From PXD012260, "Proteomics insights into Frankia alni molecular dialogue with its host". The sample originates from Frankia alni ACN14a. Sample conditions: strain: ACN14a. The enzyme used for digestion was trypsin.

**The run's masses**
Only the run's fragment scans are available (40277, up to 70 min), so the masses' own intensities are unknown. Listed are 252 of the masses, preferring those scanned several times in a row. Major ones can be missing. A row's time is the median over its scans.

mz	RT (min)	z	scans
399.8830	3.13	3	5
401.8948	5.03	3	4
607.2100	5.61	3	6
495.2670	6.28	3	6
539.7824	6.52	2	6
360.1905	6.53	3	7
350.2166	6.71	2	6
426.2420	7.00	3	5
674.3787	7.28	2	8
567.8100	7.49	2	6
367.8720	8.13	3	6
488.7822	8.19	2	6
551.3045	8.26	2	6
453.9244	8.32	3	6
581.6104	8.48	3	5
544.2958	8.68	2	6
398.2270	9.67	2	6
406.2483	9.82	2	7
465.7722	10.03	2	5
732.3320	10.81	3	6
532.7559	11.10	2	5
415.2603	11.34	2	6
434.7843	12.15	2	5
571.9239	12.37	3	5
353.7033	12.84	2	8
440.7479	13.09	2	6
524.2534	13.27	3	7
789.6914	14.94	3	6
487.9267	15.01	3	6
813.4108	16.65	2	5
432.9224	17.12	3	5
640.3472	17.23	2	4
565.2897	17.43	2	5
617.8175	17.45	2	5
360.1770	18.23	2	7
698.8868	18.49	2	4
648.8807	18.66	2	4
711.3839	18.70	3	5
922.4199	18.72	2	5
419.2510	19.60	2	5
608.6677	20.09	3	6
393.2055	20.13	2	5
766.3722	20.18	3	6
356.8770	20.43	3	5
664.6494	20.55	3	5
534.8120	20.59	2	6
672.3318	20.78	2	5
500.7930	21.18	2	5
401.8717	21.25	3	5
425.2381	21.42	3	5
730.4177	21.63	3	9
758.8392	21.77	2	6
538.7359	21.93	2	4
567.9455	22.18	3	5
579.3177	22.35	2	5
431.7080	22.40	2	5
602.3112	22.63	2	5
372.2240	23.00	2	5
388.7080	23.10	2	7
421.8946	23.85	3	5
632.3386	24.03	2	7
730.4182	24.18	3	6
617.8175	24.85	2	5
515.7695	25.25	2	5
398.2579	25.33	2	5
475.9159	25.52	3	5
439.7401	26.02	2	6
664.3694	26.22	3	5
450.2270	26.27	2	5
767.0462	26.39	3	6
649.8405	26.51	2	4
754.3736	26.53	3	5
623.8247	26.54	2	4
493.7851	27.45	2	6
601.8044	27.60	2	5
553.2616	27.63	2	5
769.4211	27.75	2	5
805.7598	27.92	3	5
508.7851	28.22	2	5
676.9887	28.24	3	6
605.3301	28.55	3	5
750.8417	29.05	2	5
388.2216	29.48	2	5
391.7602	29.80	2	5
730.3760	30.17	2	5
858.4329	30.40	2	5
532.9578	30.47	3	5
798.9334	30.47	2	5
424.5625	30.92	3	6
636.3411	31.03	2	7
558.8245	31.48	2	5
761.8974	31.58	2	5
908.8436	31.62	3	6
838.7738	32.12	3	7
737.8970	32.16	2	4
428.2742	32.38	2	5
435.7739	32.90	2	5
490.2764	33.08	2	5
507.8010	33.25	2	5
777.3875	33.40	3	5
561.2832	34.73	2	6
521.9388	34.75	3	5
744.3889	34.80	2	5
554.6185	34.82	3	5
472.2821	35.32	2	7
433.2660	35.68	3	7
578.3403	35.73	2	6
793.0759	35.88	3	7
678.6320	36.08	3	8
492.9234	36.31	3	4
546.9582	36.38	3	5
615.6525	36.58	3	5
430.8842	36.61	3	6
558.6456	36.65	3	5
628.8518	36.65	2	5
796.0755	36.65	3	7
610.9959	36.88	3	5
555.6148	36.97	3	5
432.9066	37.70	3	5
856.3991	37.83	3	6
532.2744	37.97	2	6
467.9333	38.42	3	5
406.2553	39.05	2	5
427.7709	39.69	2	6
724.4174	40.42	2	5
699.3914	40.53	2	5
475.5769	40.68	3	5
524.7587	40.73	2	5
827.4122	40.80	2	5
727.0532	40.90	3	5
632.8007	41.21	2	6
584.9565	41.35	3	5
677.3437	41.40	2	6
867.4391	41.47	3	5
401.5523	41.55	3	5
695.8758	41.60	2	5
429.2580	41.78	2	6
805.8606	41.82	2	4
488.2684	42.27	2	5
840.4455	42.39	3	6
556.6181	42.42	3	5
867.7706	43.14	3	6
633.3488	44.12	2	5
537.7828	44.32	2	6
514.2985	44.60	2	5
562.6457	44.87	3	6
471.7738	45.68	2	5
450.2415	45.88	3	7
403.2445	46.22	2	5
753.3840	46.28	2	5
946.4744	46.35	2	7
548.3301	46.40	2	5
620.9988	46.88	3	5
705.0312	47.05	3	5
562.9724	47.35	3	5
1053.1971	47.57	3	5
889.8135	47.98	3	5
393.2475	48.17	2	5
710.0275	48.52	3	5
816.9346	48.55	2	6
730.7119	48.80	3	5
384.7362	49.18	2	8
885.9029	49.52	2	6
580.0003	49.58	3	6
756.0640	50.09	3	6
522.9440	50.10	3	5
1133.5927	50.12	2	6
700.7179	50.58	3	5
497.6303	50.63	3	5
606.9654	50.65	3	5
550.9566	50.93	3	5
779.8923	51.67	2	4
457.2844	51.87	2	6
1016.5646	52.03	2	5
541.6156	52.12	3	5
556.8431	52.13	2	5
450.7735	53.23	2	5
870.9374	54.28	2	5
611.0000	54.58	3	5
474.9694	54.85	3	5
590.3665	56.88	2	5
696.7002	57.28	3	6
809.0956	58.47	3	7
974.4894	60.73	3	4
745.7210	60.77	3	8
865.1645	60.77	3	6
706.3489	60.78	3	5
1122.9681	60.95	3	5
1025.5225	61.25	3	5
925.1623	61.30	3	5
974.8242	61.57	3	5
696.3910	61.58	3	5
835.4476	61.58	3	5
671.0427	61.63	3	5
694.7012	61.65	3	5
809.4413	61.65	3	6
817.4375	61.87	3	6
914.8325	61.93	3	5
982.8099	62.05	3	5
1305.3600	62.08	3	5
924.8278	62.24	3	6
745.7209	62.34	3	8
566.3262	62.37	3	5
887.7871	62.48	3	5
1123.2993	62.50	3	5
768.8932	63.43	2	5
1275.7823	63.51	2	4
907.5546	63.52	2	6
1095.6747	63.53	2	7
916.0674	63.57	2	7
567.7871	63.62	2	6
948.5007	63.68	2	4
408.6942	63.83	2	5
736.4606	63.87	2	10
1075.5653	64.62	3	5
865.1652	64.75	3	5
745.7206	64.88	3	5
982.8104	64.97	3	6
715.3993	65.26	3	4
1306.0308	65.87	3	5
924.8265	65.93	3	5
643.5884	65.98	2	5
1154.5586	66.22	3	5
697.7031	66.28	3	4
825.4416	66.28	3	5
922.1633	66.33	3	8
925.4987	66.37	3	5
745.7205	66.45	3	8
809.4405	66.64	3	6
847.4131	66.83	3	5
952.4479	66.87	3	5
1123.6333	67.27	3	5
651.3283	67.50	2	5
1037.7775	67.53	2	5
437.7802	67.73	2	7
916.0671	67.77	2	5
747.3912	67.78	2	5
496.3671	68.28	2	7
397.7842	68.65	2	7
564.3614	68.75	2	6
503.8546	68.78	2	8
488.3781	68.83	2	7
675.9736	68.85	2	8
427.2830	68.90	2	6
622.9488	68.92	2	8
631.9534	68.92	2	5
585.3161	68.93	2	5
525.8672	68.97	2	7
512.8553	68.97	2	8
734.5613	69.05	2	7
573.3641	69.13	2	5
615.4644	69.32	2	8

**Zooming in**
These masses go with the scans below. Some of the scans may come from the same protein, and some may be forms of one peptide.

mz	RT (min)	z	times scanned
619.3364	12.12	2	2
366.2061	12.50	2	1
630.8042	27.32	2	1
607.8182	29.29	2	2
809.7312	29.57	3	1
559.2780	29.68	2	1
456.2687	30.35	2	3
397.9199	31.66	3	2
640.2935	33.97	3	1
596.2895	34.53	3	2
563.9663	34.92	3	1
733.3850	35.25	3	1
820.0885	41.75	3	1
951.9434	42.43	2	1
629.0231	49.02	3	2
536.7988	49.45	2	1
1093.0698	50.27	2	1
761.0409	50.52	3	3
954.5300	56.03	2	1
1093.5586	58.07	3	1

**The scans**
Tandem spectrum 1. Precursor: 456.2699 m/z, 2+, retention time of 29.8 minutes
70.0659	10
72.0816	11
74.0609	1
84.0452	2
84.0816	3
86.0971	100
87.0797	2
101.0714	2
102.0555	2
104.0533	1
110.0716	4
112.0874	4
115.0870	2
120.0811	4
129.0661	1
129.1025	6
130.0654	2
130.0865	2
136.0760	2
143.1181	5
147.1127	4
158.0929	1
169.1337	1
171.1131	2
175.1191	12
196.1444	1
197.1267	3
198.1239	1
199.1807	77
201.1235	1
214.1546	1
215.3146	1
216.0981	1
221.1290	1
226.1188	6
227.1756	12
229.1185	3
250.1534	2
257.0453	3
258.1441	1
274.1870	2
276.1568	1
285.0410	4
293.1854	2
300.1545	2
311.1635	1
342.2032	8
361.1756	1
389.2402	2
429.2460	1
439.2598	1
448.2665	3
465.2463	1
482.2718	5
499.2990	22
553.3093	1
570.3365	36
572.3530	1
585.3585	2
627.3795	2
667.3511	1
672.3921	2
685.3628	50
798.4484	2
Peaks accounted for: 175.1191 = y1, 274.1870 = y2, 499.2990 = y4, 250.1534 = y4²⁺, 570.3365 = y5, 685.3628 = y6, 798.4484 = y7, 227.1756 = b2, 342.2032 = b3, 158.0929 = y1-NH3, 482.2718 = y4-NH3, 553.3093 = y5-NH3, 667.3511 = y6-H2O, 199.1807 = a2, 198.1239 = internal PQ-CO, 201.1235 = internal ID-CO, 226.1188 = internal PQ, 229.1185 = internal ID, 300.1545 = internal IDA, 70.0659 = imm P, 72.0816 = imm V, 84.0452 = imm Q-NH3, 86.0971 = imm L/I, 101.0714 = imm Q, 112.0874 = imm R-NH3
Sequence: LIDAPQVR, probability 0.99
From: Effector-associated domain-containing protein (FRAAL5611, Q0RE67)

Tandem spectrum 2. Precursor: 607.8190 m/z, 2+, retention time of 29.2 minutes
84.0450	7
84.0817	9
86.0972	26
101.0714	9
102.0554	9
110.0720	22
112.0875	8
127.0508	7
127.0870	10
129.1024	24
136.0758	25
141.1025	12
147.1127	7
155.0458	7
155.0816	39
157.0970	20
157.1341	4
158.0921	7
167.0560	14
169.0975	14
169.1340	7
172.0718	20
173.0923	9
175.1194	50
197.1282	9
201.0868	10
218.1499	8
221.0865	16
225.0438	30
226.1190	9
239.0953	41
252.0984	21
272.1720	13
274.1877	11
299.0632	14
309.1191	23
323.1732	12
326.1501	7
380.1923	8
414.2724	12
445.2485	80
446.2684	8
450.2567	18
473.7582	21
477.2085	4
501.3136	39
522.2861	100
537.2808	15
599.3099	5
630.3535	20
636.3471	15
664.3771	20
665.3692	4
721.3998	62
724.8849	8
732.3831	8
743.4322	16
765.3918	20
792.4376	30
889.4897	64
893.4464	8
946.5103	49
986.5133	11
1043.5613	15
Peaks accounted for: 175.1194 = y1, 274.1877 = y2, 501.3136 = y5, 664.3771 = y6, 721.3998 = y7, 792.4376 = y8, 889.4897 = y9, 445.2485 = y9²⁺, 946.5103 = y10, 473.7582 = y10²⁺, 1043.5613 = y11, 522.2861 = y11²⁺, 172.0718 = b2, 326.1501 = b4, 158.0921 = y1-NH3, 155.0458 = b2-NH3, 252.0984 = b3-NH3, 309.1191 = b4-NH3, 477.2085 = b6-NH3, 599.3099 = parent-NH3²⁺, 127.0870 = internal PG-CO, 141.1025 = internal PA-CO, 155.0816 = internal PG, 169.0975 = internal PA, 226.1190 = internal GPA, 323.1732 = internal PGPA, 380.1923 = internal PGPAG, 112.0875 = imm R-NH3, 136.0758 = imm Y
Sequence: GNPGPAGYGAVVR, probability 0.99
From: Bifunctional protein (Ribonuclease H/phosphoglycerate mutase) (FRAAL2221, Q0RNL6)

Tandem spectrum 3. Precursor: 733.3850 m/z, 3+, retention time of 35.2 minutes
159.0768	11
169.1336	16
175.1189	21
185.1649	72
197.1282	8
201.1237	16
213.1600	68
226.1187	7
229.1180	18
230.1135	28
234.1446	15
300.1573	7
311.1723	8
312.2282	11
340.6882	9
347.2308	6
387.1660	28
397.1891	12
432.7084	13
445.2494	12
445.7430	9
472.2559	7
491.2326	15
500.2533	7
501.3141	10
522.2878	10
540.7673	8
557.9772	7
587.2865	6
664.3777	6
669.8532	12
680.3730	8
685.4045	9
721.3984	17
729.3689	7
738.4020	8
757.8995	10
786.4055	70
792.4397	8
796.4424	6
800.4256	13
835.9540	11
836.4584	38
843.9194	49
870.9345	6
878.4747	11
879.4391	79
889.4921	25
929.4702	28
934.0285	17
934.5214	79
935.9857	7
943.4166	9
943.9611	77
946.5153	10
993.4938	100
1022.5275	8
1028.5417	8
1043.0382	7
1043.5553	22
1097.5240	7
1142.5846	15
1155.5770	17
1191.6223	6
Relative to scan 2, this peptide measures about 983.51 Da heavier. The peaks in common include that scan's y6, y7, y8, y9, y9²⁺, y10, y11 and y11²⁺. Shifted by that mass: that scan's b2 to 1155.5770 (b12 here).
Peaks accounted for: 175.1189 = y1, 501.3141 = y5, 664.3777 = y6, 721.3984 = y7, 792.4397 = y8, 889.4921 = y9, 445.2494 = y9²⁺, 946.5153 = y10, 1043.5553 = y11, 522.2878 = y11²⁺, 757.8995 = y16²⁺, 786.4055 = y17²⁺, 843.9194 = y18²⁺, 879.4391 = y19²⁺, 943.9611 = y20²⁺, 993.4938 = y21²⁺, 1043.0382 = y22²⁺, 213.1600 = b2, 312.2282 = b3, 1155.5770 = b12, 870.9345 = y19-NH3²⁺, 185.1649 = a2, 201.1237 = internal VE-CO, 226.1187 = internal GPA, 229.1180 = internal VE, 300.1573 = internal VEA
Sequence: LVVEADGGSRGNPGPAGYGAVVR, probability 0.99
From: Bifunctional protein (Ribonuclease H/phosphoglycerate mutase) (FRAAL2221, Q0RNL6)

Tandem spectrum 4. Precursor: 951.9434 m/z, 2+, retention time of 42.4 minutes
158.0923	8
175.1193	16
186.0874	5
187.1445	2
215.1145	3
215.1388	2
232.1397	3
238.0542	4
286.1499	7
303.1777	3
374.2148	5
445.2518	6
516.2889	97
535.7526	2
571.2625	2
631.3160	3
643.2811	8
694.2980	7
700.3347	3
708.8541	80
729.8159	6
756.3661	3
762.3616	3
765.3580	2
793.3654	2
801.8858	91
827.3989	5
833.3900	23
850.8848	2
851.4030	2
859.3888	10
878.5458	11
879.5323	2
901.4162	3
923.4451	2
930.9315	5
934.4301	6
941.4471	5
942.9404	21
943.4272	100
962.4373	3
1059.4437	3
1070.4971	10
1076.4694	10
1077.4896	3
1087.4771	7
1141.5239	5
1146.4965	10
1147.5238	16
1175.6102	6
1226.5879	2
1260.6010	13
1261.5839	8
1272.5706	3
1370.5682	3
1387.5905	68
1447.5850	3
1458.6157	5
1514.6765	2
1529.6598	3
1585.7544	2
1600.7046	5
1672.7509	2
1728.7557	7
Peaks accounted for: 175.1193 = y1, 232.1397 = y2, 303.1777 = y3, 374.2148 = y4, 445.2518 = y5, 516.2889 = y6, 631.3160 = y7, 762.3616 = y8, 833.3900 = y9, 962.4373 = y10, 1076.4694 = y11, 1147.5238 = y12, 1260.6010 = y13, 708.8541 = y14²⁺, 801.8858 = y16²⁺, 859.3888 = y17²⁺, 186.0874 = b2, 643.2811 = b6, 756.3661 = b7, 827.3989 = b8, 941.4471 = b9, 1070.4971 = b10, 535.7526 = b10²⁺, 1141.5239 = b11, 571.2625 = b11²⁺, 1272.5706 = b12, 1387.5905 = b13, 694.2980 = b13²⁺, 1458.6157 = b14, 729.8159 = b14²⁺, 1529.6598 = b15, 1600.7046 = b16, 1728.7557 = b18, 215.1145 = y2-NH3, 286.1499 = y3-NH3, 1059.4437 = y11-NH3, 700.3347 = y14-NH3²⁺, 1585.7544 = y16-NH3, 793.3654 = y16-NH3²⁺, 850.8848 = y17-NH3²⁺, 923.4451 = b9-H2O, 1370.5682 = b13-NH3, 158.0923 = a2, 942.9404 = parent-H2O²⁺, 943.4272 = parent-NH3²⁺
Sequence: NADADRLANEAMDAAAAGR, probability 0.99
From: Bifunctional protein (Ribonuclease H/phosphoglycerate mutase) (FRAAL2221, Q0RNL6)

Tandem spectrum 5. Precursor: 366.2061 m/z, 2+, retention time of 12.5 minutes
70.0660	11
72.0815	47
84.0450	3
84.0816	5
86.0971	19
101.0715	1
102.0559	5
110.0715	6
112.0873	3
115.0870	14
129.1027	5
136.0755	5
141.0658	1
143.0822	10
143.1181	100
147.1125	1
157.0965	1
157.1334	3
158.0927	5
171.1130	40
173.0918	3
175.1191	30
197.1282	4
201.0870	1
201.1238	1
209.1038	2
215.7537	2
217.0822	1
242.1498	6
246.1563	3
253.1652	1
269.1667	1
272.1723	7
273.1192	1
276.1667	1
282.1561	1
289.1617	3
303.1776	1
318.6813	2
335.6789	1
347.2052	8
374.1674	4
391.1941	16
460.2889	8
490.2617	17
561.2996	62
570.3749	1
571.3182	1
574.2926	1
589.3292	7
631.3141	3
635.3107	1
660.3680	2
Peaks accounted for: 175.1191 = y1, 391.1941 = y3, 490.2617 = y4, 561.2996 = y5, 660.3680 = y6, 171.1130 = b2, 242.1498 = b3, 158.0927 = y1-NH3, 273.1192 = y2-NH3, 374.1674 = y3-NH3, 143.1181 = a2, 201.1238 = internal VT, 217.0822 = internal TD, 72.0815 = imm V, 112.0873 = imm R-NH3
Sequence: AVAVTDR, probability 0.99
From: DNA-binding protein (FRAAL4850, Q0RG98)

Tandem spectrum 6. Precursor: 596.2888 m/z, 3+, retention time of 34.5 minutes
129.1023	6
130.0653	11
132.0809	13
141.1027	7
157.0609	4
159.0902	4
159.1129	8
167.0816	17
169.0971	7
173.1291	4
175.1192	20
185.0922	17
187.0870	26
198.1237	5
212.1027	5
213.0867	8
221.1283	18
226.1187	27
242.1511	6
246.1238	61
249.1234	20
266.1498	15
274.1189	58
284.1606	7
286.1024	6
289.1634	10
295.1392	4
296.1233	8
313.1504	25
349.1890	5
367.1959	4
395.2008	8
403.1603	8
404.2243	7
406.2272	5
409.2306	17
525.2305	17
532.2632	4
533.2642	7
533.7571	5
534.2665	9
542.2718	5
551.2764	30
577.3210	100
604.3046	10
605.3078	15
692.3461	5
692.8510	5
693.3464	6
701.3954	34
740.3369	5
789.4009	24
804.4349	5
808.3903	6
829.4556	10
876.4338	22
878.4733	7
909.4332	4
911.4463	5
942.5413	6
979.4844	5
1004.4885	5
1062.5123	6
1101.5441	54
Peaks accounted for: 175.1192 = y1, 409.2306 = y3, 577.3210 = y5, 289.1634 = y5²⁺, 692.3461 = y6, 789.4009 = y7, 395.2008 = y7²⁺, 876.4338 = y8, 1004.4885 = y9, 1101.5441 = y10, 551.2764 = y10²⁺, 692.8510 = y13²⁺, 274.1189 = b2, 403.1603 = b3, 542.2718 = y10-H2O²⁺, 246.1238 = a2, 141.1027 = internal PA-CO, 167.0816 = internal PS-H2O, 169.0971 = internal PA, 185.0922 = internal PS, 198.1237 = internal PQ-CO, 213.0867 = internal PD, 226.1187 = internal PQ, 266.1498 = internal PAP, 284.1606 = internal PSV, 295.1392 = internal PQS-H2O, 313.1504 = internal PQS, 525.2305 = internal PQSPD, 159.0902 = imm W, 693.3464 = y13²⁺+i
Sequence: SWEPSVPQSPDPAPHR, probability 0.99
From: Bifunctional protein (Ribonuclease H/phosphoglycerate mutase) (FRAAL2221, Q0RNL6)

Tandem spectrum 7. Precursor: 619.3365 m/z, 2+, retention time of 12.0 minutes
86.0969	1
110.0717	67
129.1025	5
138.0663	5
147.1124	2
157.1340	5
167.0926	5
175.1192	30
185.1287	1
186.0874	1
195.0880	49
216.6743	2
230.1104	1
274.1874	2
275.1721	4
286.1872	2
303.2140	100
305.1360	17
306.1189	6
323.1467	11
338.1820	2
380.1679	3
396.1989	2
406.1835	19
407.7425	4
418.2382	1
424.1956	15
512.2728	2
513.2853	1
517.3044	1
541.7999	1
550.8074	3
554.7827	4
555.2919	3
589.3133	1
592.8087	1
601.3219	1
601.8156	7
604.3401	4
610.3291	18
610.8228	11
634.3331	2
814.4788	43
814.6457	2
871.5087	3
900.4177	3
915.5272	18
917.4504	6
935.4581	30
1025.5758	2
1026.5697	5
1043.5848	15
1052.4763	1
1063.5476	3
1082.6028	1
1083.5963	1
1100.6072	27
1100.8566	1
Peaks accounted for: 175.1192 = y1, 303.2140 = y2, 418.2382 = y3, 517.3044 = y4, 604.3401 = y5, 814.4788 = y7, 407.7425 = y7²⁺, 915.5272 = y8, 1043.5848 = y9, 1100.6072 = y10, 550.8074 = y10²⁺, 195.0880 = b2, 323.1467 = b3, 424.1956 = b4, 634.3331 = b6, 935.4581 = b9, 1063.5476 = b10, 286.1872 = y2-NH3, 1025.5758 = y9-H2O, 1082.6028 = y10-H2O, 541.7999 = y10-H2O²⁺, 305.1360 = b3-H2O, 306.1189 = b3-NH3, 406.1835 = b4-H2O, 917.4504 = b9-H2O, 167.0926 = a2, 396.1989 = a4, 610.3291 = parent-H2O²⁺, 610.8228 = parent-NH3²⁺, 186.0874 = internal GQ, 512.2728 = internal PLSVD, 86.0969 = imm L/I, 110.0717 = imm H
Sequence: HGQTPLSVDKR, probability 0.99
From: Bifunctional protein (Ribonuclease H/phosphoglycerate mutase) (FRAAL2221, Q0RNL6)

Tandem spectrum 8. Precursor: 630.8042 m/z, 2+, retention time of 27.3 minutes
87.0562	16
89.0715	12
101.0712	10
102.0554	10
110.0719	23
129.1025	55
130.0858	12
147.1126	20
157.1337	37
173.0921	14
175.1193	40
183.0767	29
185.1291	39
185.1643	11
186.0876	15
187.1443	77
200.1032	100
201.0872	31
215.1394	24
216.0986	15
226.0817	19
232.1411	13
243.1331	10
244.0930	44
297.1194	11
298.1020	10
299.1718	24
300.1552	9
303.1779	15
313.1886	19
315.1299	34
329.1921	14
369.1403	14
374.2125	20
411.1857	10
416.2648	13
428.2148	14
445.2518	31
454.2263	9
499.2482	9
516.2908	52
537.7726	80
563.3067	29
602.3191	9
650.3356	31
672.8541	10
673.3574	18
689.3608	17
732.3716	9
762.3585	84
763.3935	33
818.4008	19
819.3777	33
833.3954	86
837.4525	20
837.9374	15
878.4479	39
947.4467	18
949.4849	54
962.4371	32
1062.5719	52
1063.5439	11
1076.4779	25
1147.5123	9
Compared with scan 4, this peptide measures about 642.28 Da lighter. The peaks in common include scan 4's y4, y5, y6, y8, y9, y10, y11 and y12. Shifted by that mass: scan 4's b9 to 299.1718 (b3 here), b10 to 428.2148 (b4 here), b11 to 499.2482 (b5 here).
Peaks accounted for: 175.1193 = y1, 232.1411 = y2, 303.1779 = y3, 374.2125 = y4, 445.2518 = y5, 516.2908 = y6, 762.3585 = y8, 833.3954 = y9, 962.4371 = y10, 1076.4779 = y11, 1147.5123 = y12, 185.1291 = b2, 299.1718 = b3, 428.2148 = b4, 499.2482 = b5, 411.1857 = b4-NH3, 157.1337 = a2, 200.1032 = internal AAG, 297.1194 = internal ANE-H2O, 315.1299 = internal ANE, 87.0562 = imm N, 102.0554 = imm E
Sequence: LANEAMDAAAAGR, probability 0.99
From: Bifunctional protein (Ribonuclease H/phosphoglycerate mutase) (FRAAL2221, Q0RNL6)

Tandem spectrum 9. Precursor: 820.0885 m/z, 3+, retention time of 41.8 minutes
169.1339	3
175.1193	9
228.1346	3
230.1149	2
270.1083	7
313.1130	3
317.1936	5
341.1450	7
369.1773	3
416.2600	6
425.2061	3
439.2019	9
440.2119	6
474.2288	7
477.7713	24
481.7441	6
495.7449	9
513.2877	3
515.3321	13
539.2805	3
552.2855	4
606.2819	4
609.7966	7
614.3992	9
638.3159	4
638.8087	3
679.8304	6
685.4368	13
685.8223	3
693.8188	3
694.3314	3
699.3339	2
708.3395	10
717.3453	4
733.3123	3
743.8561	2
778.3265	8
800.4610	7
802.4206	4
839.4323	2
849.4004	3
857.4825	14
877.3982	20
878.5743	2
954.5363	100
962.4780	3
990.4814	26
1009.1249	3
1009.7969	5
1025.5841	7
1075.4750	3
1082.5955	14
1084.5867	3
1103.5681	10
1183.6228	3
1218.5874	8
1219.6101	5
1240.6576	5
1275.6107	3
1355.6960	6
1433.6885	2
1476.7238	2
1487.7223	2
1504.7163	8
Peaks accounted for: 175.1193 = y1, 317.1936 = y3, 416.2600 = y4, 515.3321 = y5, 614.3992 = y6, 685.4368 = y7, 800.4610 = y8, 857.4825 = y9, 954.5363 = y10, 477.7713 = y10²⁺, 1025.5841 = y11, 513.2877 = y11²⁺, 1082.5955 = y12, 1240.6576 = y14, 1355.6960 = y15, 606.2819 = b5, 778.3265 = b7, 877.3982 = b8, 439.2019 = b8²⁺, 990.4814 = b9, 495.7449 = b9²⁺, 1103.5681 = b10, 552.2855 = b10²⁺, 1218.5874 = b11, 609.7966 = b11²⁺, 1275.6107 = b12, 638.3159 = b12²⁺, 1433.6885 = b14, 717.3453 = b14²⁺, 1504.7163 = b15, 679.8304 = b13-H2O²⁺, 708.3395 = b14-H2O²⁺, 743.8561 = b15-H2O²⁺, 849.4004 = a8, 1476.7238 = a15, 230.1149 = internal TGA, 270.1083 = internal PGD, 341.1450 = internal APGD, 440.2119 = internal PGDAV, 539.2805 = internal PGDAVV
Sequence: MSLHHGDVIIDGTGAPGDAVVVAAR, probability 0.99
From: Effector-associated domain-containing protein (FRAAL5611, Q0RE67)

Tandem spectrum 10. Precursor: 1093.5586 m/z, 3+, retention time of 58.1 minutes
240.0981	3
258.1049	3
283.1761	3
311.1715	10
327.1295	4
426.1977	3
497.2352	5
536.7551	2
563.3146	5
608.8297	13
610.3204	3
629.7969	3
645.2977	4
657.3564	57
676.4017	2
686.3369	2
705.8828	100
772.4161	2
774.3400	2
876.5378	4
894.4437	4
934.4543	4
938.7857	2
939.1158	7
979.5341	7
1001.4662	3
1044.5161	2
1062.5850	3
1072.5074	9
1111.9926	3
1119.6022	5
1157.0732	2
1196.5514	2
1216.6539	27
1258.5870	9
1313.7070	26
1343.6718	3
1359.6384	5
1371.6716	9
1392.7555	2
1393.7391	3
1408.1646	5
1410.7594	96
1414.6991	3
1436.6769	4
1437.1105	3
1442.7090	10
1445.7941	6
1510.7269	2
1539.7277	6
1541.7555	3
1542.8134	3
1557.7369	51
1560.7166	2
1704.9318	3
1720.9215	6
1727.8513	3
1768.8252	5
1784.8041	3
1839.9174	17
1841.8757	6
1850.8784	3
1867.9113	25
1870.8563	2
Peaks accounted for: 563.3146 = y5, 676.4017 = y6, 1062.5850 = y10, 1119.6022 = y11, 1216.6539 = y12, 608.8297 = y12²⁺, 1313.7070 = y13, 657.3564 = y13²⁺, 1410.7594 = y14, 705.8828 = y14²⁺, 1720.9215 = y17, 645.2977 = b5, 774.3400 = b6, 1001.4662 = b8, 1072.5074 = b9, 536.7551 = b9²⁺, 1258.5870 = b10, 629.7969 = b10²⁺, 1371.6716 = b11, 686.3369 = b11²⁺, 1442.7090 = b12, 1557.7369 = b13, 1768.8252 = b15, 1867.9113 = b16, 934.4543 = b16²⁺, 1392.7555 = y14-H2O, 1393.7391 = y14-NH3, 1414.6991 = y27-NH3²⁺, 1539.7277 = b13-H2O, 1850.8784 = b16-NH3, 1044.5161 = a9, 1343.6718 = a11, 311.1715 = internal PNV, 327.1295 = internal DPN, 426.1977 = internal DPNV
Sequence: ERFPDELNAWLADPNVPPPGGESLISTVTR selected as M+1, probability 0.99
From: Bifunctional protein (Ribonuclease H/phosphoglycerate mutase) (FRAAL2221, Q0RNL6)

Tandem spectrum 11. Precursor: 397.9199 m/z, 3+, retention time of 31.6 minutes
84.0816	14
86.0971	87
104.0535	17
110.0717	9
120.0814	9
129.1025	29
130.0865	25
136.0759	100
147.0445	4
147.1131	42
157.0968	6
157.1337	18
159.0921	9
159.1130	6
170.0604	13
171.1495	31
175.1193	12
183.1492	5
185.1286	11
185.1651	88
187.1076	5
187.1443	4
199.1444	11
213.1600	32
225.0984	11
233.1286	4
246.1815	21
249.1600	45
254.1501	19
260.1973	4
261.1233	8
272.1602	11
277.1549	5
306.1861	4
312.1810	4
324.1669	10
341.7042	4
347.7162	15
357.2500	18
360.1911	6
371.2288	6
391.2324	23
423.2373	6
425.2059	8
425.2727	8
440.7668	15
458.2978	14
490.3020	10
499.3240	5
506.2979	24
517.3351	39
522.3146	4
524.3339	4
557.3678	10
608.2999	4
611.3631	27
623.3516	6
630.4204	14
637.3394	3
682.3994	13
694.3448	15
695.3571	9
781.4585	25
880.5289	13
Peaks accounted for: 147.1131 = y1, 260.1973 = y2, 357.2500 = y3, 458.2978 = y4, 557.3678 = y5, 347.7162 = y6²⁺, 781.4585 = y7, 391.2324 = y7²⁺, 880.5289 = y8, 440.7668 = y8²⁺, 490.3020 = y9²⁺, 213.1600 = b2, 129.1025 = y1-H2O, 130.0865 = y1-NH3, 185.1651 = a2, 324.1669 = internal VSH, 423.2373 = internal VVSH, 84.0816 = imm K-NH3, 86.0971 = imm L/I, 110.0717 = imm H
Sequence: VLVVSHVTPIK, probability 0.99
From: Bifunctional protein (Ribonuclease H/phosphoglycerate mutase) (FRAAL2221, Q0RNL6)

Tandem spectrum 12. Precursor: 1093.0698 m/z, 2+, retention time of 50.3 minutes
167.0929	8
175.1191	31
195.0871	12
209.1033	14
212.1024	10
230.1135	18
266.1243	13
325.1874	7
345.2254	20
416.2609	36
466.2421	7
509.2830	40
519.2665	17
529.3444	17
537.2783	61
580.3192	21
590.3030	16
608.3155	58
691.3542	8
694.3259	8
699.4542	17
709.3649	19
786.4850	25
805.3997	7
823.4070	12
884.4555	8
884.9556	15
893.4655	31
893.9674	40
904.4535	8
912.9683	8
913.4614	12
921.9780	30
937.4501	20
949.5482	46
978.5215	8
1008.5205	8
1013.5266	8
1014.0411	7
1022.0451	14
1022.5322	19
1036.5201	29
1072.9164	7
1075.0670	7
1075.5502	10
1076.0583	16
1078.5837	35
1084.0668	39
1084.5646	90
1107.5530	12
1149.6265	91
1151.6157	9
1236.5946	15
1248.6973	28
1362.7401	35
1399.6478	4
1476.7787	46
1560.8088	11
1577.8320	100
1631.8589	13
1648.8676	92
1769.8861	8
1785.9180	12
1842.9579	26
Peaks accounted for: 175.1191 = y1, 345.2254 = y3, 416.2609 = y4, 529.3444 = y5, 699.4542 = y7, 786.4850 = y8, 949.5482 = y9, 1078.5837 = y10, 1149.6265 = y11, 1248.6973 = y12, 1362.7401 = y13, 1476.7787 = y14, 1577.8320 = y15, 1648.8676 = y16, 1785.9180 = y17, 893.4655 = y17²⁺, 1842.9579 = y18, 921.9780 = y18²⁺, 978.5215 = y19²⁺, 1022.0451 = y20²⁺, 230.1135 = b3, 537.2783 = b6, 608.3155 = b7, 709.3649 = b8, 823.4070 = b9, 937.4501 = b10, 1036.5201 = b11, 1107.5530 = b12, 1236.5946 = b13, 1769.8861 = b18, 1560.8088 = y15-NH3, 884.4555 = y17-H2O²⁺, 884.9556 = y17-NH3²⁺, 912.9683 = y18-H2O²⁺, 913.4614 = y18-NH3²⁺, 1013.5266 = y20-NH3²⁺, 212.1024 = b3-H2O, 325.1874 = b4-H2O, 519.2665 = b6-H2O, 590.3030 = b7-H2O, 691.3542 = b8-H2O, 805.3997 = b9-H2O, 509.2830 = a6, 580.3192 = a7, 1008.5205 = a11, 1084.0668 = parent-H2O²⁺, 1084.5646 = parent-NH3²⁺, 167.0929 = internal GH-CO, 195.0871 = internal GH, 209.1033 = internal HA, 266.1243 = internal GHA, 893.9674 = y17²⁺+i
Sequence: AASIGHATNNVAEYSGLIAGLR, probability 0.99
From: Bifunctional protein (Ribonuclease H/phosphoglycerate mutase) (FRAAL2221, Q0RNL6)

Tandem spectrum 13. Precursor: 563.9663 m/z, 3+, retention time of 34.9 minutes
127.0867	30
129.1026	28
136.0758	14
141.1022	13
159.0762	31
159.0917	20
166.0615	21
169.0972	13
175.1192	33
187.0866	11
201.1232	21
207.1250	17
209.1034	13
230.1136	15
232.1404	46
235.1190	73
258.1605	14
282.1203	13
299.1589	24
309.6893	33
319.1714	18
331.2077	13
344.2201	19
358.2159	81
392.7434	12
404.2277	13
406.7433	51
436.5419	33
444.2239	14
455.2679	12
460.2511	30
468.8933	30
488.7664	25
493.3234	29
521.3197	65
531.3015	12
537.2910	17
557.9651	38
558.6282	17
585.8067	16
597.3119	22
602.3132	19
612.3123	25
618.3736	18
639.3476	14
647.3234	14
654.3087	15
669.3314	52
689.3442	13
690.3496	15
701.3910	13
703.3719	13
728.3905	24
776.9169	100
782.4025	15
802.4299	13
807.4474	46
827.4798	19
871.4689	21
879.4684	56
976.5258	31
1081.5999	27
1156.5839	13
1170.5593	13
Peaks accounted for: 175.1192 = y1, 701.3910 = y7, 728.3905 = y14²⁺, 776.9169 = y15²⁺, 235.1190 = b2, 690.3496 = b6, 207.1250 = a2, 557.9651 = parent-H2O³⁺
Sequence: HPAMRPLADEAAALAR, probability 0.90
From: Bifunctional protein (Ribonuclease H/phosphoglycerate mutase) (FRAAL2221, Q0RNL6)
Probable second peptide in the scan: ARPPVPPPPIGPAPDGR [z=3] - 232.1404 = y2, 521.3197 = b5, 612.3123 = y6, 618.3736 = b6, 669.3314 = y7, 879.4684 = y9, 976.5258 = y10

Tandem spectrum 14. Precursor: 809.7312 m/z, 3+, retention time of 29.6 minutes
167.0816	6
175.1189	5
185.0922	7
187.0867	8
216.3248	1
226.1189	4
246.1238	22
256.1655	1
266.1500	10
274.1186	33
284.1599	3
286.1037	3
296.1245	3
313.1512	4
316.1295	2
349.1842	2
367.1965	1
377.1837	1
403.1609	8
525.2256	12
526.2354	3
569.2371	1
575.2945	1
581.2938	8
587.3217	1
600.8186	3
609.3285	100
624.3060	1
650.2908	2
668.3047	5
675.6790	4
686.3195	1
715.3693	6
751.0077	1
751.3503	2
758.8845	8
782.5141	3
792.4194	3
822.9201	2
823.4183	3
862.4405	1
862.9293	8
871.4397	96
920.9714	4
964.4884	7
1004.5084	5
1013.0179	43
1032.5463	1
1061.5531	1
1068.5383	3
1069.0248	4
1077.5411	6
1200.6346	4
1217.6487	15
Compared with scan 6, this peptide measures about 640.33 Da heavier. The peaks in common include scan 6's b2, b3 and y1. Moved by the same mass, divided by the ion's charge: scan 6's y5 to 1217.6487 (y11 here), y5²⁺ to 609.3285 (y11²⁺ here), y7²⁺ to 715.3693 (y13²⁺ here), y10²⁺ to 871.4397 (y16²⁺ here), y13²⁺ to 1013.0179 (y19²⁺ here).
Peaks accounted for: 175.1189 = y1, 1217.6487 = y11, 609.3285 = y11²⁺, 715.3693 = y13²⁺, 758.8845 = y14²⁺, 822.9201 = y15²⁺, 871.4397 = y16²⁺, 920.9714 = y17²⁺, 964.4884 = y18²⁺, 1013.0179 = y19²⁺, 675.6790 = y19³⁺, 1077.5411 = y20²⁺, 274.1186 = b2, 403.1609 = b3, 686.3195 = b6, 600.8186 = y11-NH3²⁺, 862.4405 = y16-H2O²⁺, 862.9293 = y16-NH3²⁺, 1004.5084 = y19-NH3²⁺, 1068.5383 = y20-H2O²⁺, 1069.0248 = y20-NH3²⁺, 569.2371 = b5-H2O, 668.3047 = b6-H2O, 246.1238 = a2, 167.0816 = internal PS-H2O, 185.0922 = internal PS, 226.1189 = internal PQ, 266.1500 = internal PAP, 284.1599 = internal PSV, 313.1512 = internal PQS, 316.1295 = internal WE, 823.4183 = y15²⁺+i
Sequence: SWEPSVPQSPDPAPHRAPTTNR, probability 0.90
From: Bifunctional protein (Ribonuclease H/phosphoglycerate mutase) (FRAAL2221, Q0RNL6)

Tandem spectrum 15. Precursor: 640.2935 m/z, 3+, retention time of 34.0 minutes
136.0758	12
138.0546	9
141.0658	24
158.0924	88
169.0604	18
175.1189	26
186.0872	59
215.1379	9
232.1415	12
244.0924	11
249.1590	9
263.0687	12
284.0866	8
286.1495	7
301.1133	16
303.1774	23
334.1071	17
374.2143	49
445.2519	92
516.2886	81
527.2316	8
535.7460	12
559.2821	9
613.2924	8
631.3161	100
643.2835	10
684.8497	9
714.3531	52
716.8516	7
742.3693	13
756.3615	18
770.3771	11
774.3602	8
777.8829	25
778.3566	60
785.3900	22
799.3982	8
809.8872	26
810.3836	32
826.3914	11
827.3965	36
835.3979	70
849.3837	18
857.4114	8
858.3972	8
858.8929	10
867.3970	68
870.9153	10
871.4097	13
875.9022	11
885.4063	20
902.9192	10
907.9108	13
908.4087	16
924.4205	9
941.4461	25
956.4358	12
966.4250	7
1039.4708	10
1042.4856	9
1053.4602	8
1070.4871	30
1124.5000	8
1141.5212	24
Relative to scan 4, the neutral mass is about 15.99 Da heavier. Shared peaks include that scan's b11, y1, y2, y3, y4, y5, y6 and y7. Moved by the same mass, divided by the ion's charge: scan 4's y8 to 778.3566, y9 to 849.3837, y14²⁺ to 716.8516, y16²⁺ to 809.8872, y17²⁺ to 867.3970.
Peaks accounted for: 175.1189 = y1, 232.1415 = y2, 303.1774 = y3, 374.2143 = y4, 445.2519 = y5, 516.2886 = y6, 631.3161 = y7, 778.3566 = y8, 849.3837 = y9, 716.8516 = y14²⁺, 774.3602 = y15²⁺, 809.8872 = y16²⁺, 867.3970 = y17²⁺, 902.9192 = y18²⁺, 186.0872 = b2, 301.1133 = b3, 643.2835 = b6, 756.3615 = b7, 827.3965 = b8, 941.4461 = b9, 1070.4871 = b10, 535.7460 = b10²⁺, 1141.5212 = b11, 286.1495 = y3-NH3, 714.3531 = y8-CH4SO, 785.3900 = y9-CH4SO, 684.8497 = y14-CH4SO²⁺, 742.3693 = y15-CH4SO²⁺, 777.8829 = y16-CH4SO²⁺, 835.3979 = y17-CH4SO²⁺, 858.3972 = y17-H2O²⁺, 870.9153 = y18-CH4SO²⁺, 169.0604 = b2-NH3, 284.0866 = b3-NH3, 924.4205 = b9-NH3, 1053.4602 = b10-NH3, 527.2316 = b10-NH3²⁺, 1124.5000 = b11-NH3, 158.0924 = a2, 1042.4856 = a10, 244.0924 = internal NE, 263.0687 = internal M[Oxidation]D, 334.1071 = internal AM[Oxidation]D, 810.3836 = y16²⁺+i, 858.8929 = y17-H2O²⁺+i, 871.4097 = y18-CH4SO²⁺+i
Sequence: NADADRLANEAM[Oxidation]DAAAAGR, probability 0.99
From: Bifunctional protein (Ribonuclease H/phosphoglycerate mutase) (FRAAL2221, Q0RNL6)

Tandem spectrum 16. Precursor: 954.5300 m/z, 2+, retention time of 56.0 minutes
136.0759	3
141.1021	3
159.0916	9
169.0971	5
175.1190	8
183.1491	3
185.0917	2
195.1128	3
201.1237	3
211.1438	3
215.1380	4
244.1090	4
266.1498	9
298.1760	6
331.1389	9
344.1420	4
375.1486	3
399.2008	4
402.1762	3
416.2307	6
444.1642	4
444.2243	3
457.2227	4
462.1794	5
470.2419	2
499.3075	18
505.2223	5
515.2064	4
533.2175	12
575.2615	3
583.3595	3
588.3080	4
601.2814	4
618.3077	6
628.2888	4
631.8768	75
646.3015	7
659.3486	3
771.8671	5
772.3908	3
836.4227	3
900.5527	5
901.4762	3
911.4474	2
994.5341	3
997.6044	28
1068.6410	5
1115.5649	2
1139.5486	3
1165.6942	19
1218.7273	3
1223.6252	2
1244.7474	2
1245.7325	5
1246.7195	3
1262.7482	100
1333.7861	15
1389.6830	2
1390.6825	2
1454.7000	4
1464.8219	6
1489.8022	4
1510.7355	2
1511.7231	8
Peaks accounted for: 175.1190 = y1, 900.5527 = y8, 997.6044 = y9, 499.3075 = y9²⁺, 1068.6410 = y10, 1165.6942 = y11, 1262.7482 = y12, 631.8768 = y12²⁺, 1333.7861 = y13, 1464.8219 = y14, 201.1237 = b2, 444.2243 = b4, 575.2615 = b5, 646.3015 = b6, 911.4474 = b9, 1244.7474 = y12-H2O, 628.2888 = b6-H2O, 1390.6825 = b14-H2O, 416.2307 = a4, 618.3077 = a6, 141.1021 = internal AP-CO, 169.0971 = internal AP, 195.1128 = internal PP, 244.1090 = internal GW, 266.1498 = internal APP, 331.1389 = internal SGW, 375.1486 = internal GWM, 462.1794 = internal SGWM, 159.0916 = imm W
Sequence: LSGWMAPPAPPTTTVLLR, probability 0.90
From: Bifunctional protein (Ribonuclease H/phosphoglycerate mutase) (FRAAL2221, Q0RNL6)

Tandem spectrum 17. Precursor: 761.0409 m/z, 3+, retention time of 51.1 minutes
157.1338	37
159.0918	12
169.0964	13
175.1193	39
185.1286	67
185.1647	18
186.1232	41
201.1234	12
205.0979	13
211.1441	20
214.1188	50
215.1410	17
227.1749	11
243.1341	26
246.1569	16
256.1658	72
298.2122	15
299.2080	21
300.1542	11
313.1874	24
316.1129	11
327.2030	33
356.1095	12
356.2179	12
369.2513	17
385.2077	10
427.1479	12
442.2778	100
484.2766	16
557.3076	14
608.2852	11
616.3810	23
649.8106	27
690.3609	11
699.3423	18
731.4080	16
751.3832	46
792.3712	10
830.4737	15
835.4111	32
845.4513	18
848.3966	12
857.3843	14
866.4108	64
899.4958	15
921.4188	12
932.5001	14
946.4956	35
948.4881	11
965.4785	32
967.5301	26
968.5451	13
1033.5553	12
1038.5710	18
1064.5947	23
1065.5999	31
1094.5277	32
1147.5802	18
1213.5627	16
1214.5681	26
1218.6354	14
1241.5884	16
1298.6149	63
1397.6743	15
Peaks accounted for: 175.1193 = y1, 246.1569 = y2, 442.2778 = y4, 557.3076 = y5, 751.3832 = y7, 866.4108 = y8, 965.4785 = y9, 1094.5277 = y10, 1241.5884 = y11, 1298.6149 = y12, 649.8106 = y12²⁺, 1397.6743 = y13, 699.3423 = y13²⁺, 792.3712 = y15²⁺, 921.4188 = y17²⁺, 185.1286 = b2, 256.1658 = b3, 327.2030 = b4, 848.3966 = y8-H2O, 157.1338 = a2, 299.2080 = a4, 205.0979 = internal GF, 215.1410 = internal LE-CO, 243.1341 = internal LE, 316.1129 = internal EDA, 385.2077 = internal AALE
Sequence: LAAALEEDAVGFEVDGHDPVAR, probability 0.99
From: DNA-binding protein (FRAAL4850, Q0RG98)
Probable second peptide in the scan: NVVIDQSYGAATITNDGVTIAR [z=3] - 214.1188 = b2, 313.1874 = b3, 616.3810 = y6, 731.4080 = y7, 845.4513 = y8, 946.4956 = y9

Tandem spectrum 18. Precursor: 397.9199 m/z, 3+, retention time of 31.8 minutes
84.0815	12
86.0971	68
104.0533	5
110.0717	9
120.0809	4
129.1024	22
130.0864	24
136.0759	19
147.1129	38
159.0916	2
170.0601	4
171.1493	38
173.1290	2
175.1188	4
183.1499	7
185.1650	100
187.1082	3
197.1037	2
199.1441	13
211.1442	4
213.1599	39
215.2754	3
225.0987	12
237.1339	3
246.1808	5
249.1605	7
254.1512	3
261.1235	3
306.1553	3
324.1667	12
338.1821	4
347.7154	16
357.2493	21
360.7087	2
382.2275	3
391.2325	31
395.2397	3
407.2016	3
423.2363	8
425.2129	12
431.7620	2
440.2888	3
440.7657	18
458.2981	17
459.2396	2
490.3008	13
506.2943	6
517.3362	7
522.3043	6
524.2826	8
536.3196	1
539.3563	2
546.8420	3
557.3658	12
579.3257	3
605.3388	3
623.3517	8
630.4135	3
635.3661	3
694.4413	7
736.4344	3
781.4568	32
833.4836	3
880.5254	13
The same precursor as scan 11 and at about the same time. Shared peaks include scan 11's y4, y5, y6²⁺, y7, y7²⁺, y8, y8²⁺ and y9²⁺.
Peaks accounted for: 147.1129 = y1, 357.2493 = y3, 458.2981 = y4, 557.3658 = y5, 347.7154 = y6²⁺, 781.4568 = y7, 391.2325 = y7²⁺, 880.5254 = y8, 440.7657 = y8²⁺, 490.3008 = y9²⁺, 546.8420 = y10²⁺, 213.1599 = b2, 129.1024 = y1-H2O, 130.0864 = y1-NH3, 440.2888 = y4-H2O, 539.3563 = y5-H2O, 382.2275 = y7-H2O²⁺, 431.7620 = y8-H2O²⁺, 185.1650 = a2, 171.1493 = internal VV-CO, 183.1499 = internal PI-CO, 187.1082 = internal VS, 197.1037 = internal SH-CO, 199.1441 = internal VV, 211.1442 = internal PI, 225.0987 = internal SH, 237.1339 = internal HV, 306.1553 = internal VSH-H2O, 324.1667 = internal VSH, 338.1821 = internal HVT, 423.2363 = internal VVSH, 425.2129 = internal SHVT, 84.0815 = imm K-NH3, 86.0971 = imm L/I, 110.0717 = imm H
Sequence: VLVVSHVTPIK, probability 0.99
From: Bifunctional protein (Ribonuclease H/phosphoglycerate mutase) (FRAAL2221, Q0RNL6)

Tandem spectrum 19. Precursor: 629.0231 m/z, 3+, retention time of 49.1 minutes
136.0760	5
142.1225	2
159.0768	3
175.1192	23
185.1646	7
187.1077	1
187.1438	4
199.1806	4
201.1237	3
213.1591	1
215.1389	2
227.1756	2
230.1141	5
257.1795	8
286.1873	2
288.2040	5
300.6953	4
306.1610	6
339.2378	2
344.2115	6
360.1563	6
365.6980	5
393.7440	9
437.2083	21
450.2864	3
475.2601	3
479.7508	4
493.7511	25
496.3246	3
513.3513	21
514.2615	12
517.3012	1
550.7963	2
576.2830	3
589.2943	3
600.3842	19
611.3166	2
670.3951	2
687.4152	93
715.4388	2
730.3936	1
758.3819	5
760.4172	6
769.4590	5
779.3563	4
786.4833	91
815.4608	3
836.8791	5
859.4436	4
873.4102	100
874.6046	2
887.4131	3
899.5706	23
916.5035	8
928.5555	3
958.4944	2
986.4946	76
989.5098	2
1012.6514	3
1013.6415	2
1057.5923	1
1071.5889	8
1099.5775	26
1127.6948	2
Peaks accounted for: 175.1192 = y1, 513.3513 = y4, 257.1795 = y4²⁺, 600.3842 = y5, 300.6953 = y5²⁺, 687.4152 = y6, 344.2115 = y6²⁺, 786.4833 = y7, 393.7440 = y7²⁺, 899.5706 = y8, 450.2864 = y8²⁺, 1012.6514 = y9, 514.2615 = b4, 611.3166 = b5, 306.1610 = b5²⁺, 758.3819 = b6, 873.4102 = b7, 437.2083 = b7²⁺, 986.4946 = b8, 493.7511 = b8²⁺, 1099.5775 = b9, 286.1873 = y2-NH3, 496.3246 = y4-NH3, 670.3951 = y6-NH3, 769.4590 = y7-NH3, 730.3936 = a6, 958.4944 = a8, 1071.5889 = a9, 185.1646 = internal IV-CO, 187.1077 = internal VS, 199.1806 = internal LI-CO, 213.1591 = internal IV, 227.1756 = internal LI, 339.2378 = internal PLK, 360.1563 = internal PFD
Sequence: LRDEPFDLIVSSPLKR, probability 0.99
From: Bifunctional protein (Ribonuclease H/phosphoglycerate mutase) (FRAAL2221, Q0RNL6)

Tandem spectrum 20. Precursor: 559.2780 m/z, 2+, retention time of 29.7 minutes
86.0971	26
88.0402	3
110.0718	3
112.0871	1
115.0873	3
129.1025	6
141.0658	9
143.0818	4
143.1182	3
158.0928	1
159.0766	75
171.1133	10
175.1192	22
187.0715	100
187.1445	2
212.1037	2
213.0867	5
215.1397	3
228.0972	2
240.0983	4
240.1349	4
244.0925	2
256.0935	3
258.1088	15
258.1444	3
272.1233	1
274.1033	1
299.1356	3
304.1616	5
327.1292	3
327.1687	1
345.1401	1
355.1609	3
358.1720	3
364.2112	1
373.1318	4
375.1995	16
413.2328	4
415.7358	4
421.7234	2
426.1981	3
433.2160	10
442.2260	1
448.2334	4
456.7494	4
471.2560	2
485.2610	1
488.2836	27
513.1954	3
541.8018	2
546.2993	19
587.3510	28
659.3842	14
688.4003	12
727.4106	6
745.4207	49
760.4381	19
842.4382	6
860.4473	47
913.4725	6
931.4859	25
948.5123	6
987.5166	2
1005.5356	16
Peaks accounted for: 175.1192 = y1, 304.1616 = y2, 375.1995 = y3, 488.2836 = y4, 587.3510 = y5, 688.4003 = y6, 745.4207 = y7, 860.4473 = y8, 931.4859 = y9, 187.0715 = b2, 258.1088 = b3, 373.1318 = b4, 158.0928 = y1-NH3, 358.1720 = y3-NH3, 471.2560 = y4-NH3, 727.4106 = y7-H2O, 364.2112 = y7-H2O²⁺, 842.4382 = y8-H2O, 421.7234 = y8-H2O²⁺, 913.4725 = y9-H2O, 240.0983 = b3-H2O, 513.1954 = b6-H2O, 88.0402 = a1, 159.0766 = a2, 345.1401 = a4, 115.0873 = internal AA-CO, 143.0818 = internal AA, 244.0925 = internal ADG, 256.0935 = internal DGT-H2O, 274.1033 = internal DGT, 86.0971 = imm L/I, 112.0871 = imm R-NH3
Sequence: DAADGTVLAER, probability 0.99
From: Bifunctional protein (Ribonuclease H/phosphoglycerate mutase) (FRAAL2221, Q0RNL6)
Probable second peptide in the scan: IGSTTLINSGR [z=2] - 171.1133 = b2, 258.1444 = b3, 433.2160 = y4, 546.2993 = y5, 659.3842 = y6, 948.5123 = y9, 1005.5356 = y10

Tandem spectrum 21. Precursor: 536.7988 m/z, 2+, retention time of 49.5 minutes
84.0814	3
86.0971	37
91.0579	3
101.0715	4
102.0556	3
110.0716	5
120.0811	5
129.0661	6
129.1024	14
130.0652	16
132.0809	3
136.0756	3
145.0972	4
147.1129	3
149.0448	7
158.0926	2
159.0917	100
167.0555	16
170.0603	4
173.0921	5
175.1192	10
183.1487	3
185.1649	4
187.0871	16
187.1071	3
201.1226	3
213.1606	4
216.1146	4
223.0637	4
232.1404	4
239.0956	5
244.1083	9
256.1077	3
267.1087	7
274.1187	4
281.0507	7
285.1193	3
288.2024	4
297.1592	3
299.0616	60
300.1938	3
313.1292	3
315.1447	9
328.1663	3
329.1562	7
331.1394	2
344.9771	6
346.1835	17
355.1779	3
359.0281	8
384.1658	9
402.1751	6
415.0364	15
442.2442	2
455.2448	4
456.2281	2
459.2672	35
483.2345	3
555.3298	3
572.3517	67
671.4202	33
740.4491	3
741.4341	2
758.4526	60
Peaks accounted for: 175.1192 = y1, 232.1404 = y2, 346.1835 = y3, 459.2672 = y4, 572.3517 = y5, 671.4202 = y6, 758.4526 = y7, 129.0661 = b2, 315.1447 = b3, 402.1751 = b4, 158.0926 = y1-NH3, 329.1562 = y3-NH3, 442.2442 = y4-NH3, 555.3298 = y5-NH3, 740.4491 = y7-H2O, 384.1658 = b4-H2O, 483.2345 = b5-H2O, 101.0715 = a2, 185.1649 = internal VL-CO, 187.1071 = internal SV, 213.1606 = internal VL, 216.1146 = internal GW-CO, 244.1083 = internal GW, 256.1077 = internal WS-H2O, 274.1187 = internal WS, 300.1938 = internal SVL, 313.1292 = internal GWS-H2O, 331.1394 = internal GWS, 86.0971 = imm L/I, 159.0917 = imm W
Sequence: AGWSVLINGR, probability 0.99
From: DNA-binding protein (FRAAL4850, Q0RG98)

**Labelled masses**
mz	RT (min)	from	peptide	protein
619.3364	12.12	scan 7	HGQTPLSVDKR	Bifunctional protein (Ribonuclease H/phosphoglycerate mutase) (Q0RNL6)
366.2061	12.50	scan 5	AVAVTDR	DNA-binding protein (Q0RG98)
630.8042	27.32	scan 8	LANEAMDAAAAGR	Bifunctional protein (Ribonuclease H/phosphoglycerate mutase) (Q0RNL6)
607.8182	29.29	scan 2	GNPGPAGYGAVVR	Bifunctional protein (Ribonuclease H/phosphoglycerate mutase) (Q0RNL6)
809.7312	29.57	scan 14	SWEPSVPQSPDPAPHRAPTTNR	Bifunctional protein (Ribonuclease H/phosphoglycerate mutase) (Q0RNL6)
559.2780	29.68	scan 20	DAADGTVLAER	Bifunctional protein (Ribonuclease H/phosphoglycerate mutase) (Q0RNL6)
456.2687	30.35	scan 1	LIDAPQVR	Effector-associated domain-containing protein (Q0RE67)
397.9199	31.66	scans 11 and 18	VLVVSHVTPIK	Bifunctional protein (Ribonuclease H/phosphoglycerate mutase) (Q0RNL6)
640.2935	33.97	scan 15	NADADRLANEAM[Oxidation]DAAAAGR	Bifunctional protein (Ribonuclease H/phosphoglycerate mutase) (Q0RNL6)
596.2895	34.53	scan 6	SWEPSVPQSPDPAPHR	Bifunctional protein (Ribonuclease H/phosphoglycerate mutase) (Q0RNL6)
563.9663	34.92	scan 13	HPAMRPLADEAAALAR	Bifunctional protein (Ribonuclease H/phosphoglycerate mutase) (Q0RNL6)
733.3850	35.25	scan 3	LVVEADGGSRGNPGPAGYGAVVR	Bifunctional protein (Ribonuclease H/phosphoglycerate mutase) (Q0RNL6)
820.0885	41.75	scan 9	MSLHHGDVIIDGTGAPGDAVVVAAR	Effector-associated domain-containing protein (Q0RE67)
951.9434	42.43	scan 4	NADADRLANEAMDAAAAGR	Bifunctional protein (Ribonuclease H/phosphoglycerate mutase) (Q0RNL6)
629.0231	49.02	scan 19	LRDEPFDLIVSSPLKR	Bifunctional protein (Ribonuclease H/phosphoglycerate mutase) (Q0RNL6)
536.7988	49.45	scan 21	AGWSVLINGR	DNA-binding protein (Q0RG98)
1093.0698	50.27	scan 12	AASIGHATNNVAEYSGLIAGLR	Bifunctional protein (Ribonuclease H/phosphoglycerate mutase) (Q0RNL6)
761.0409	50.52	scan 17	LAAALEEDAVGFEVDGHDPVAR	DNA-binding protein (Q0RG98)
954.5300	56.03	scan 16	LSGWMAPPAPPTTTVLLR	Bifunctional protein (Ribonuclease H/phosphoglycerate mutase) (Q0RNL6)
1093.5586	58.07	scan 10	ERFPDELNAWLADPNVPPPGGESLISTVTR selected as M+1	Bifunctional protein (Ribonuclease H/phosphoglycerate mutase) (Q0RNL6)

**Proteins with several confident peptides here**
- Scans 1 and 9: 2 peptides of Effector-associated domain-containing protein (FRAAL5611, Q0RE67). These scans cover residues 238-270 of its 448 residues.
- Scans 2, 3, 4, 6, 7, 8, 10, 11, 12, 13, 14, 15, 16, 18, 19 and 20: 14 peptides of Bifunctional protein (Ribonuclease H/phosphoglycerate mutase) (FRAAL2221, Q0RNL6). These scans cover residues 23-78, 110-125, 140-209, 233-248, 284-313 and 330-340 of its 394 residues.
- Scans 5, 17 and 21: 3 peptides of DNA-binding protein (FRAAL4850, Q0RG98). These scans cover residues 75-113 of its 152 residues.